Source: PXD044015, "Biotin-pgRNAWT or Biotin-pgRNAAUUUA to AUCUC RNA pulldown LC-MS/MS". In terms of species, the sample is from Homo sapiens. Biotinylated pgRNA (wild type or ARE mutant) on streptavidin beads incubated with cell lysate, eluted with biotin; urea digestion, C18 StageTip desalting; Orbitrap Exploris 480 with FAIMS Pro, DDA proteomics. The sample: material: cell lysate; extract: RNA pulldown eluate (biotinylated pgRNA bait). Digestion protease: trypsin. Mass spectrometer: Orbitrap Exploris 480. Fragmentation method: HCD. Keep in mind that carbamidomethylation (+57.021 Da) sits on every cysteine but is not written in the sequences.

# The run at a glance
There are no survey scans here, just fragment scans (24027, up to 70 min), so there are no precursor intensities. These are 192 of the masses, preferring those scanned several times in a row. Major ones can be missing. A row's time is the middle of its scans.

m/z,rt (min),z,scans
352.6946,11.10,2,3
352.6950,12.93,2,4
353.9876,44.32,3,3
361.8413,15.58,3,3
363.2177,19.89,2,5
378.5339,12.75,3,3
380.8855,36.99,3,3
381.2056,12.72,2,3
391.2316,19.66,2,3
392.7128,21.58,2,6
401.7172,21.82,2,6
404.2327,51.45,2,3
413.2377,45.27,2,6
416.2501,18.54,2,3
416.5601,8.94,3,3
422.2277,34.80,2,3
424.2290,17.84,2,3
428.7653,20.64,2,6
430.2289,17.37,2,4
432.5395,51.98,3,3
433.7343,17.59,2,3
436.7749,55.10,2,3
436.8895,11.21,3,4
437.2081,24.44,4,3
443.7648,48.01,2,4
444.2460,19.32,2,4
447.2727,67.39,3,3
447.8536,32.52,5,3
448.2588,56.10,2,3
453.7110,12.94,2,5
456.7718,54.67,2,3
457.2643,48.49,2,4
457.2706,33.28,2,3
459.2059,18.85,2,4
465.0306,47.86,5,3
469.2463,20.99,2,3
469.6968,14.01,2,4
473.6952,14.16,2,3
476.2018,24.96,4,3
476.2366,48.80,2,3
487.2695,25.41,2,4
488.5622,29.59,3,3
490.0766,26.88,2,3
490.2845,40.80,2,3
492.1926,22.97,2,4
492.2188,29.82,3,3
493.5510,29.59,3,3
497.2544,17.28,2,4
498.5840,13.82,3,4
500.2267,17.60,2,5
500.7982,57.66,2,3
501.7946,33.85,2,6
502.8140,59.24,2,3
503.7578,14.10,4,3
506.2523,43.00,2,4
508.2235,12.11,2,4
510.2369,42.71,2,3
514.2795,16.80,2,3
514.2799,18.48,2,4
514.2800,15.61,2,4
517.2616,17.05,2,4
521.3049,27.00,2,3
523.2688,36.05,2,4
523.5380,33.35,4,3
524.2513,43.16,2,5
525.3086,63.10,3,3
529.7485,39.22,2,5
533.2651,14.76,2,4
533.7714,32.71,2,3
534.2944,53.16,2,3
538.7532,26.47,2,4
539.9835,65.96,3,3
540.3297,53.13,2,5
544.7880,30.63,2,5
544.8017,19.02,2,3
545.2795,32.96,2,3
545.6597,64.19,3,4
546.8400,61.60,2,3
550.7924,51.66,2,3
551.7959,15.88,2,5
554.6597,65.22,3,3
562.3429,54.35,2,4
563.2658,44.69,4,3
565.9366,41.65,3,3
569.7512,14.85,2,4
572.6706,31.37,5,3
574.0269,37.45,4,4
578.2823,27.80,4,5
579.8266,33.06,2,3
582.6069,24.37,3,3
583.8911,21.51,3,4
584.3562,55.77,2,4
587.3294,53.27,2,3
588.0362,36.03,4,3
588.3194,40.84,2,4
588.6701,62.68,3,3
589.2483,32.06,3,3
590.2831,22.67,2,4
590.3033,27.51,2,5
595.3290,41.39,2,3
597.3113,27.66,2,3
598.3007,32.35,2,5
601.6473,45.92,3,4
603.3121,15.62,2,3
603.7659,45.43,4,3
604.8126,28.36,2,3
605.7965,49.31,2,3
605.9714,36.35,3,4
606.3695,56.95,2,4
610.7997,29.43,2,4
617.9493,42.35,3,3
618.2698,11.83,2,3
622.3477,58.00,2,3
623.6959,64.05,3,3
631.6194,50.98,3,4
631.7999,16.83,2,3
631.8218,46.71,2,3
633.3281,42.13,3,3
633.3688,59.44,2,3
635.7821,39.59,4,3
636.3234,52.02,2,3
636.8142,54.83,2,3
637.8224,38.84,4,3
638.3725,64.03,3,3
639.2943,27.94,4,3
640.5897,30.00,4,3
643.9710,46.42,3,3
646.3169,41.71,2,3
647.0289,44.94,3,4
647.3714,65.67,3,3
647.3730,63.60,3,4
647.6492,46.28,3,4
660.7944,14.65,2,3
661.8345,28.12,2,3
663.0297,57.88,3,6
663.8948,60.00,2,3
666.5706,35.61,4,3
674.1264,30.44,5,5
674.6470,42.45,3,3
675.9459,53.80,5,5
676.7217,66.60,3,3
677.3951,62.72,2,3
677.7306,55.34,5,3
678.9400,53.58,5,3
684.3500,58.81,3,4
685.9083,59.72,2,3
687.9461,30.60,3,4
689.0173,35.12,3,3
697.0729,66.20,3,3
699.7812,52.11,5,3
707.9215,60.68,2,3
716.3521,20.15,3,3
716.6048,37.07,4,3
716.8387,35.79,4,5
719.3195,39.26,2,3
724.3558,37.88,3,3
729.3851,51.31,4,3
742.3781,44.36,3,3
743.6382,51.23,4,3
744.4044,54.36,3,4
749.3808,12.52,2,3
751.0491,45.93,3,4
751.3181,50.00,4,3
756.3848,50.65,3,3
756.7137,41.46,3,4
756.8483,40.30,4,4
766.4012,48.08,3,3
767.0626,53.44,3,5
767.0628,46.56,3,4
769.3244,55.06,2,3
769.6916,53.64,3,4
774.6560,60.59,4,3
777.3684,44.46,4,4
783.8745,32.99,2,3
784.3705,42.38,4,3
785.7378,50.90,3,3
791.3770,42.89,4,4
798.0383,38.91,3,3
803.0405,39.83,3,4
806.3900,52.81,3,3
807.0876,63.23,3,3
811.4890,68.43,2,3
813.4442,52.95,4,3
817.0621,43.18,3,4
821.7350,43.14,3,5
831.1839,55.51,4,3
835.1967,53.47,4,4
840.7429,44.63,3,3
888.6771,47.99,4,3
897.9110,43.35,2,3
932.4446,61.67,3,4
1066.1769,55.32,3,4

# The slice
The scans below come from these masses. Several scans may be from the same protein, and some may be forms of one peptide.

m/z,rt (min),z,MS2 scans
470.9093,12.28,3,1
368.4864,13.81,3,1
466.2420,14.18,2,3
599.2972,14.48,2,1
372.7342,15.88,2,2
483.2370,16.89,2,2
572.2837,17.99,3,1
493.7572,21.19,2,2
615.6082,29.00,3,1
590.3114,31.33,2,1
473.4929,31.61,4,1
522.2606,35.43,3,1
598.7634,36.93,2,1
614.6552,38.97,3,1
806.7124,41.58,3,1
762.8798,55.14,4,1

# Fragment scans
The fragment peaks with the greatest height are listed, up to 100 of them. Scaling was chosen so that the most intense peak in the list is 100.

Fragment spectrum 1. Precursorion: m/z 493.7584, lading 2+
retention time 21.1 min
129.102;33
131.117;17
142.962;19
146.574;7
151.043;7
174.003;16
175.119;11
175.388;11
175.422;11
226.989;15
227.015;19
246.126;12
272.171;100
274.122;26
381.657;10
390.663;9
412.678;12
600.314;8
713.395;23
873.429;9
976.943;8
Hits:
  ICLVNDPR, probability 99%
From: Bleomycin hydrolase (BLMH, Q13867)
Ions assigned: 175.119: y1 | 246.126: a2 | 272.171: y2 | 274.122: b2 | 600.314: b5 | 713.395: y6 | 873.429: y7

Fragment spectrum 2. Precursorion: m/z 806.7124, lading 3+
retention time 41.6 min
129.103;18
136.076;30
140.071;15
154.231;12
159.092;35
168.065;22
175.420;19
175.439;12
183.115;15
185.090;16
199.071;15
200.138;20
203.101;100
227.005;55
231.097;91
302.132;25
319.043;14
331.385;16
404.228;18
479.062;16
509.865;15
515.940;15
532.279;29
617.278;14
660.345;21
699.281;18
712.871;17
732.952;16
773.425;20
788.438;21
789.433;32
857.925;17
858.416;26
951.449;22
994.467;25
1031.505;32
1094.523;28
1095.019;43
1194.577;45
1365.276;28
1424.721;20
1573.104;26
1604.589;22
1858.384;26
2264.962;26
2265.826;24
Hits:
  TEAESWYQTKYEELQQTAGR, probability 99%
From: Keratin, type II cytoskeletal 5 (KRT5, P13647) (or a close relative), a common contaminant
Ions assigned: 136.076: immonium Y | 159.092: immonium W | 203.101: a2 | 231.097: b2 | 302.132: b3 | 404.228: y4 | 532.279: y5 | 660.345: y6 | 773.425: y7 | 857.925: y14^2 | 994.467: y16^2 | 1031.505: y9 | 1094.523: y18^2 | 1095.019: y18^2 13C | 1194.577: y10

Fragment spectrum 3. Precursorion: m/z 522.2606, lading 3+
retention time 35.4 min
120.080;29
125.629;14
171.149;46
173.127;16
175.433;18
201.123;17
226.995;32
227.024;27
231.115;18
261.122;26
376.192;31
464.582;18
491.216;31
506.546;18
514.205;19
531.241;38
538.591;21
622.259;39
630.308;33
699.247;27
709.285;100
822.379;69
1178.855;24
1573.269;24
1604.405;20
Hits:
  VTDTNVILSMDNSR, probability 99%
From: Keratin, type II cytoskeletal 2 epidermal (KRT2, P35908) (or a close relative), a common contaminant
Ions assigned: 173.127: a2 | 201.123: b2 | 376.192: y3 | 491.216: y4 | 514.205: b5-NH3 | 531.241: b5 | 622.259: y5 | 630.308: b6 | 709.285: y6 | 822.379: y7

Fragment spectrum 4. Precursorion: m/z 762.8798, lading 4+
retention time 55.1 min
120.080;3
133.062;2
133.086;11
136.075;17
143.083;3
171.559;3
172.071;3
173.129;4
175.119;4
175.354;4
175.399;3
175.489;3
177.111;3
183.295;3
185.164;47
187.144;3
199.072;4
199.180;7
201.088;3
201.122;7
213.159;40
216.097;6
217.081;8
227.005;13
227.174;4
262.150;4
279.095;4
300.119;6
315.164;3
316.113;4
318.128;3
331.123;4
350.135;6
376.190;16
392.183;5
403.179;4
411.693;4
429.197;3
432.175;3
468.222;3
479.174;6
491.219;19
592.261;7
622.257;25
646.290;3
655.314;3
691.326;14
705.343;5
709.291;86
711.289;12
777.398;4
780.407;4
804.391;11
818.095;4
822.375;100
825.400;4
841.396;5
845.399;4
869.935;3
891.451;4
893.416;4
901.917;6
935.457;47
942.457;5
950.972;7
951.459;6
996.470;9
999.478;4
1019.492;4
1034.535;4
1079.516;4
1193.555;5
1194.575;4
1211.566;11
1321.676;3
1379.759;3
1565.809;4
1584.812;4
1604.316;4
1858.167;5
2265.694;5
Relative to scan 3, this peptide measures about 1483.73 Da heavier. The peaks in common include scan 3's y3, y4, y5, y6 and y7.
Hits:
  VLYDAEISQIHQSVTDTNVILSMDNSR, probability 99%
From: Keratin, type II cytoskeletal 2 epidermal (KRT2, P35908) (or a close relative), a common contaminant
Ions assigned: 136.075: immonium Y | 173.129: internal IS-CO | 175.119: y1 | 185.164: a2 | 199.072: internal TD-H2O | 199.180: internal IL-CO | 201.088: internal AE | 201.122: internal IS | 213.159: b2 | 216.097: internal SQ | 217.081: internal TD | 227.174: internal IL | 262.150: y2 | 279.095: internal YD | 300.119: internal TDT-H2O | 315.164: internal QSV | 316.113: internal DAE | 318.128: internal TDT | 331.123: internal DTN | 350.135: internal YDA | 376.190: y3 | 392.183: internal LYD | 403.179: y7-NH3^2 | 411.693: y7^2 | 429.197: internal DAEI | 479.174: internal YDAE | 491.219: y4 | 622.257: y5 | 691.326: b6 | 709.291: y6 | 822.375: y7 | 891.451: b8 | 935.457: y8 | 942.457: b17-NH3^2 | 950.972: b17^2 | 999.478: b18-NH3^2 | 1019.492: b9 | 1034.535: y9 | 1079.516: y19^2 | 1565.809: b14-H2O

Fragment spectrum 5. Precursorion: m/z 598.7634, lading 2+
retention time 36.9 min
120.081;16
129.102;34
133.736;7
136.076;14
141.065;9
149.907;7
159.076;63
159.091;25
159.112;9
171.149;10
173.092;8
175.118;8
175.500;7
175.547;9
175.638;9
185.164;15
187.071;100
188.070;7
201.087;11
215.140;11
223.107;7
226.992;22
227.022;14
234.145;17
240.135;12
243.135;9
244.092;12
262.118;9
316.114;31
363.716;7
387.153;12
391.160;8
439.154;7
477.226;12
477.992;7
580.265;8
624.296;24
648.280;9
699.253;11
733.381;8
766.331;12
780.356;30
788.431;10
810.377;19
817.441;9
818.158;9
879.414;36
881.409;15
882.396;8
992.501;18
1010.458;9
Hits:
  DAEAWFNEKS, probability 99%
From: Keratin, type I cytoskeletal 10 (KRT10, P13645) (or a close relative), a common contaminant
Ions assigned: 120.081: immonium F | 159.076: a2 | 159.091: immonium W | 173.092: internal AE-CO | 187.071: b2 | 201.087: internal AE | 234.145: y2 | 244.092: internal NE | 262.118: internal FN | 316.114: b3 | 387.153: b4 | 391.160: internal FNE | 477.226: y4 | 624.296: y5 | 810.377: y6 | 881.409: y7 | 1010.458: y8

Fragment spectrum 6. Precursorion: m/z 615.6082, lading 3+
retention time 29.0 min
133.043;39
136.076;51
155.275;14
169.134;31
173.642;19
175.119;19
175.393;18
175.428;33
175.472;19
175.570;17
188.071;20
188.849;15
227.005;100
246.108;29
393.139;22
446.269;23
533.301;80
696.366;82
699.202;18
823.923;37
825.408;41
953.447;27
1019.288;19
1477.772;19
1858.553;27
Hits:
  TSGM[Oxidation]PEICQEYSGTLR, probability 90%
From: Desmoglein-1 (DSG1, Q02413), a common contaminant
Ions assigned: 133.043: immonium C(cam) | 136.076: immonium Y | 175.119: y1 | 246.108: b3 | 393.139: b4 | 446.269: y4 | 533.301: y5 | 696.366: y6 | 825.408: y7

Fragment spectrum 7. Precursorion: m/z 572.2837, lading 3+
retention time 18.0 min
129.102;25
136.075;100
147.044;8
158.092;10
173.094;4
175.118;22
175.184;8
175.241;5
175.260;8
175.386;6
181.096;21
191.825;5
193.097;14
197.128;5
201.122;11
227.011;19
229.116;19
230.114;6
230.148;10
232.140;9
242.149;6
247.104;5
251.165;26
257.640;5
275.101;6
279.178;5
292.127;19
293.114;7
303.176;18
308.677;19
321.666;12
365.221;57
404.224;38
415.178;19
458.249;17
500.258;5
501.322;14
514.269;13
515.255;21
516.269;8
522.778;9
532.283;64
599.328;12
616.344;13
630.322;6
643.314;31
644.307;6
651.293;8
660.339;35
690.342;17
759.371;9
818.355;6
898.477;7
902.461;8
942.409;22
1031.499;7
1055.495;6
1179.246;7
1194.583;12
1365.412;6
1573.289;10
Compared with scan 2, the neutral mass is about 703.29 Da lighter. The peaks in common include that scan's y4, y5, y6, y9 and y10.
Hits:
  YQTKYEELQQTAGR, probability 99%
From: Keratin, type II cytoskeletal 5 (KRT5, P13647) (or a close relative), a common contaminant
Ions assigned: 136.075: immonium Y | 158.092: y1-NH3 | 175.118: y1 | 230.114: internal QT | 230.148: internal TK | 232.140: y2 | 242.149: internal LQ | 257.640: y5-H2O^2 | 275.101: b2-NH3 | 292.127: b2 | 293.114: internal YE | 303.176: y3 | 321.666: y6-H2O^2 | 404.224: y4 | 514.269: y5-H2O | 515.255: y5-NH3 | 532.283: y5 | 643.314: y6-NH3 | 660.339: y6 | 902.461: y8 | 942.409: b7 | 1031.499: y9 | 1055.495: b8 | 1194.583: y10

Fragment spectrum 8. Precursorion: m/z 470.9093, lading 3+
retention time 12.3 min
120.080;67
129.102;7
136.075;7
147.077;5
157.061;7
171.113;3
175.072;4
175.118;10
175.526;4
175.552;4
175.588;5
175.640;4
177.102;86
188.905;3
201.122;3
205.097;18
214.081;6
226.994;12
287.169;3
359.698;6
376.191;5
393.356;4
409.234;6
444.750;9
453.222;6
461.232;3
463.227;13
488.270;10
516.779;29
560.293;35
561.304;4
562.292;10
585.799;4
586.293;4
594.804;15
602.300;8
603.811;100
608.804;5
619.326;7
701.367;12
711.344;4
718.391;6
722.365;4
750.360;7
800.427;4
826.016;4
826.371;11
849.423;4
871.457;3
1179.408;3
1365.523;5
Hits:
  GFSSGSAVVSGGSRR, probability 99%
From: Keratin, type II cytoskeletal 2 epidermal (KRT2, P35908) (or a close relative), a common contaminant
Ions assigned: 120.080: immonium F | 147.077: internal SS-CO | 157.061: internal SS-H2O | 171.113: internal AV | 175.072: internal SS | 175.118: y1 | 177.102: a2 | 205.097: b2 | 359.698: y7^2 | 409.234: y8^2 | 444.750: y9^2 | 488.270: y10^2 | 516.779: y11^2 | 560.293: y12^2 | 594.804: y13-H2O^2 | 602.300: y6-NH3 | 603.811: y13^2 | 619.326: y6 | 701.367: y7-NH3 | 718.391: y7 | 800.427: y8-NH3

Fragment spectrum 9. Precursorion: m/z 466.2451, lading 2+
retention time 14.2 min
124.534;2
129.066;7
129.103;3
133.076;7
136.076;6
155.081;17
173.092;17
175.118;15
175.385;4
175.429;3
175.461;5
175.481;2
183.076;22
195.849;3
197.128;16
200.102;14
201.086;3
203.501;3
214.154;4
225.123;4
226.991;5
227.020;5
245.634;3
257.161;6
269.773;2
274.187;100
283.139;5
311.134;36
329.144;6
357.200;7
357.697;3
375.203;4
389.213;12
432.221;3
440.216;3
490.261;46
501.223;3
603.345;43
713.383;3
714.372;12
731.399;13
Hits:
  EAQITDVR, probability 99%
From: Keratin, type I cytoskeletal 9 (KRT9, P35527) (or a close relative), a common contaminant
Ions assigned: 173.092: a2 | 175.118: y1 | 183.076: b2-H2O | 200.102: internal AQ | 201.086: b2 | 245.634: y4^2 | 257.161: y2-NH3 | 274.187: y2 | 311.134: b3-H2O | 329.144: b3 | 357.200: y6-H2O^2 | 389.213: y3 | 490.261: y4 | 603.345: y5 | 714.372: y6-NH3 | 731.399: y6

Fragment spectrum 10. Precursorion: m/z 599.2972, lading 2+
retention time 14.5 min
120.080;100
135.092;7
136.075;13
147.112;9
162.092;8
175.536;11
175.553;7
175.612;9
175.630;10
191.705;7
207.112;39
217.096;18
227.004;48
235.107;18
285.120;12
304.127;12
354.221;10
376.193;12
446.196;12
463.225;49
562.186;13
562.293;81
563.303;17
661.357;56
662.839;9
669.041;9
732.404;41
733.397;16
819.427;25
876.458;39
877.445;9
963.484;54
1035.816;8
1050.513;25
Hits:
  FSSGSAVVSGGSR, probability 99%
From: Keratin, type II cytoskeletal 2 epidermal (KRT2, P35908) (or a close relative), a common contaminant
Ions assigned: 120.080: immonium F | 207.112: a2 | 217.096: b2-H2O | 235.107: b2 | 304.127: b3-H2O | 376.193: y4 | 446.196: y5-NH3 | 463.225: y5 | 562.293: y6 | 661.357: y7 | 732.404: y8 | 819.427: y9 | 876.458: y10 | 963.484: y11 | 1050.513: y12

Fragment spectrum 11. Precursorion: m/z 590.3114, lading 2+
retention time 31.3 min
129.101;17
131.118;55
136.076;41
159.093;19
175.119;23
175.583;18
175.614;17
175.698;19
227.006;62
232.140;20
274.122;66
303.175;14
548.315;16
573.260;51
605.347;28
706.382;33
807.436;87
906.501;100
Hits:
  LCVTTGPYLR, probability 99%
From: Hydroperoxide isomerase ALOXE3 (ALOXE3, Q9BYJ1)
Ions assigned: 136.076: immonium Y | 175.119: y1 | 274.122: b2 | 303.175: y5^2 | 548.315: y4 | 605.347: y5 | 706.382: y6 | 807.436: y7 | 906.501: y8

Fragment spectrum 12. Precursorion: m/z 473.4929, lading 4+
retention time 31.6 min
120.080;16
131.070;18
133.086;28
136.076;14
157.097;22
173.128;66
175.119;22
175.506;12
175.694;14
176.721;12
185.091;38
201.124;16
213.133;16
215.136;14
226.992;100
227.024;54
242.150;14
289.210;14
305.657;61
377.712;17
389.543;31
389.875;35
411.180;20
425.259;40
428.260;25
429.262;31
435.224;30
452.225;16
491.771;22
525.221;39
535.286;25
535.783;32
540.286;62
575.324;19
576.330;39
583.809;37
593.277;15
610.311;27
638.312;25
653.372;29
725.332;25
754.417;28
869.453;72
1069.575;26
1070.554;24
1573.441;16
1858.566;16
Hits:
  CLHGGLSPSIDTLDHIR, probability 99%
From: Serine/threonine-protein phosphatase 2A catalytic subunit alpha isoform (PPP2CA, P67775) (or a close relative)
Ions assigned: 157.097: internal SP-CO | 173.128: internal LS-CO | 175.119: y1 | 185.091: internal SP | 201.124: internal LS | 213.133: y3^2 | 215.136: internal TL | 377.712: y6^2 | 389.543: y10^3 | 389.875: y10^3 13C | 411.180: b3 | 425.259: y3 | 435.224: y7^2 | 491.771: y8^2 | 525.221: b5 | 535.286: y9^2 | 535.783: y9^2 13C | 540.286: y4 | 583.809: y10^2 | 610.311: a6 | 638.312: b6 | 653.372: y5 | 725.332: b7 | 754.417: y6 | 869.453: y7 | 1069.575: y9

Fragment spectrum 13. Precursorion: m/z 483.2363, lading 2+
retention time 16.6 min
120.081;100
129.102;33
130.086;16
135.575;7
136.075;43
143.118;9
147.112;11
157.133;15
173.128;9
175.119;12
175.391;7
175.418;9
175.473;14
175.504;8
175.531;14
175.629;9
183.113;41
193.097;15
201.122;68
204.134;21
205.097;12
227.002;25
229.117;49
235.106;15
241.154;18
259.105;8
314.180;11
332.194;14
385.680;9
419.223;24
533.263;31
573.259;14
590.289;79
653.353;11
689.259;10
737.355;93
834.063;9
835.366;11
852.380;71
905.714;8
Hits:
  LDFGNSQGK, probability 99%
From: Gamma-glutamylcyclotransferase (GGCT, O75223)
Ions assigned: 120.081: immonium F | 129.102: y1-H2O | 130.086: y1-NH3 | 147.112: y1 | 201.122: a2 | 204.134: y2 | 205.097: internal FG | 229.117: b2 | 259.105: internal GNS | 314.180: y3-H2O | 332.194: y3 | 419.223: y4 | 533.263: y5 | 573.259: y6-NH3 | 590.289: y6 | 737.355: y7 | 852.380: y8

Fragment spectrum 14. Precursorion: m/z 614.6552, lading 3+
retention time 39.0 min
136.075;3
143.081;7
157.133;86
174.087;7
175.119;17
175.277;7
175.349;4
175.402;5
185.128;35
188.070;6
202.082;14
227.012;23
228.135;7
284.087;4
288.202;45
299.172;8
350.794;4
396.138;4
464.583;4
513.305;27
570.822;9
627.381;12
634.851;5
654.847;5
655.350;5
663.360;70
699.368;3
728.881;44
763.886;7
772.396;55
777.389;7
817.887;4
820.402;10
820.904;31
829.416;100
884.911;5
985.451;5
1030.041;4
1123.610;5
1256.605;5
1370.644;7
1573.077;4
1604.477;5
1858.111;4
Hits:
  ALNSMGQDLERPLELR, probability 99%
From: Desmoglein-1 (DSG1, Q02413), a common contaminant
Ions assigned: 157.133: a2 | 174.087: internal NS-CO | 175.119: y1 | 185.128: b2 | 202.082: internal NS | 228.135: internal LN | 288.202: y2 | 299.172: b3 | 513.305: y8^2 | 570.822: y9^2 | 627.381: y5 | 634.851: y10^2 | 654.847: y11-NH3^2 | 655.350: y11-NH3^2 13C | 663.360: y11^2 | 728.881: y12^2 | 763.886: y13-NH3^2 | 772.396: y13^2 | 820.904: y14-NH3^2 | 829.416: y14^2 | 1123.610: y9-NH3

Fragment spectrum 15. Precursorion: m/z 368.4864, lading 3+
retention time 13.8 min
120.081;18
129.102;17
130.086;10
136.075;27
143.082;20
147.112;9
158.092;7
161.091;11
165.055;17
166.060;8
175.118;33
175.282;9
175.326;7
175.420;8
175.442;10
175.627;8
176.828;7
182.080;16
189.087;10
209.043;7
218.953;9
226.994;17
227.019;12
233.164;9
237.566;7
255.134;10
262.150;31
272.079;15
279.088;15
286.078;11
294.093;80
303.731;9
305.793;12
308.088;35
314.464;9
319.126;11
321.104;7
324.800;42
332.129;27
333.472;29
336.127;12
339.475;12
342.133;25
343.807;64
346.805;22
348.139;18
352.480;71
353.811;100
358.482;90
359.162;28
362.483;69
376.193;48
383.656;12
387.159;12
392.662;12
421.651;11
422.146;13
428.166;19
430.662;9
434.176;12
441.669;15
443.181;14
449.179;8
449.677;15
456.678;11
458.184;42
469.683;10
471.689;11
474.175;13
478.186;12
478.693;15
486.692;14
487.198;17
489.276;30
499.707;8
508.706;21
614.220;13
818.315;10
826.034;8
Hits:
  STMQELNSR plus a calcium ion in place of two protons (+37.947 Da), site not determined, probability 90%
From: Keratin, type I cytoskeletal 9 (KRT9, P35527) (or a close relative), a common contaminant
Ions assigned: 158.092: y1-NH3 | 161.091: a2 | 175.118: y1 | 189.087: b2 | 262.150: y2 | 305.793: y7^3 | 339.475: y8^3 | 359.162: y3-NH3 | 362.483: parent-H2O^3 | 376.193: y3 | 383.656: y6-H2O^2 | 392.662: y6^2 | 449.179: y7-H2O^2 | 449.677: y7-NH3^2 | 458.184: y7^2 | 489.276: y4 | 499.707: y8-H2O^2 | 508.706: y8^2

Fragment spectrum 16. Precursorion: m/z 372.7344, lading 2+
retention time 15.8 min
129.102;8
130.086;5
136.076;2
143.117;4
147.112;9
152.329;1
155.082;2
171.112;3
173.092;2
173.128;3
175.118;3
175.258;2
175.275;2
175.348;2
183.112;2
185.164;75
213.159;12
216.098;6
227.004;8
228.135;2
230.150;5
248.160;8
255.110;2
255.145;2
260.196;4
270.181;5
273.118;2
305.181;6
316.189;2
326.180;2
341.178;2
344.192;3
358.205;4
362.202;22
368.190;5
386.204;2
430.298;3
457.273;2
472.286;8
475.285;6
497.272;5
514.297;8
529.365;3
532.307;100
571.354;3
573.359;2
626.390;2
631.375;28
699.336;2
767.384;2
Hits:
  LVGLGGTK, probability 99%
From: Keratin, type II cytoskeletal 2 epidermal (KRT2, P35908) (or a close relative), a common contaminant
Ions assigned: 129.102: y1-H2O | 130.086: y1-NH3 | 143.117: internal GL-CO | 147.112: y1 | 171.112: internal GL | 173.092: y4-NH3^2 | 185.164: a2 | 213.159: b2 | 216.098: internal GGT | 228.135: internal GLG | 230.150: y2-H2O | 248.160: y2 | 270.181: b3 | 305.181: y3 | 316.189: y7^2 | 344.192: y4-H2O | 362.202: y4 | 457.273: y5-H2O | 475.285: y5 | 514.297: y6-H2O | 532.307: y6 | 631.375: y7

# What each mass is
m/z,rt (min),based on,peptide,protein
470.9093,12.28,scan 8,GFSSGSAVVSGGSRR,"KRT2 (or a close relative), a contaminant"
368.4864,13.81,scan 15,"STMQELNSR, carrying a calcium ion in place of two protons (+37.947 Da) at an undetermined site","KRT9 (or a close relative), a contaminant"
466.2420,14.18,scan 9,EAQITDVR,"KRT9 (or a close relative), a contaminant"
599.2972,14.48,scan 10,FSSGSAVVSGGSR,"KRT2 (or a close relative), a contaminant"
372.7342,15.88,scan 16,LVGLGGTK,"KRT2 (or a close relative), a contaminant"
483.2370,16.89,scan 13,LDFGNSQGK,GGCT
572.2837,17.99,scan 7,YQTKYEELQQTAGR,"KRT5 (or a close relative), a contaminant"
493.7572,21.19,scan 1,ICLVNDPR,BLMH
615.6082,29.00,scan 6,TSGM[Oxidation]PEICQEYSGTLR,"DSG1, a contaminant"
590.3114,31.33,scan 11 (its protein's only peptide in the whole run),LCVTTGPYLR,ALOXE3 (rests on one peptide)
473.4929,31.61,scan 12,CLHGGLSPSIDTLDHIR,PPP2CA (or a close relative)
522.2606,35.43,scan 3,VTDTNVILSMDNSR,"KRT2 (or a close relative), a contaminant"
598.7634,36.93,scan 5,DAEAWFNEKS,"KRT10 (or a close relative), a contaminant"
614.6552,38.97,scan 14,ALNSMGQDLERPLELR,"DSG1, a contaminant"
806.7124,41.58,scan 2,TEAESWYQTKYEELQQTAGR,"KRT5 (or a close relative), a contaminant"
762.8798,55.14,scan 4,VLYDAEISQIHQSVTDTNVILSMDNSR,"KRT2 (or a close relative), a contaminant"

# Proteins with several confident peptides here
- Scans 2 and 7: 2 peptides of Keratin, type II cytoskeletal 5 (KRT5, P13647), a common contaminant. These scans cover residues 355-374 of its 590 residues.
- Scans 3, 4, 8, 10 and 16: 5 peptides of Keratin, type II cytoskeletal 2 epidermal (KRT2, P35908), a common contaminant. These scans cover residues 21-35, 63-70 and 315-341 of its 639 residues.
- Scans 6 and 14: 2 peptides of Desmoglein-1 (DSG1, Q02413), a common contaminant. These scans cover residues 129-144 and 662-677 of its 1049 residues.
- Scans 9 and 15: 2 peptides of Keratin, type I cytoskeletal 9 (KRT9, P35527), a common contaminant. These scans cover residues 155-163 and 420-427 of its 623 residues.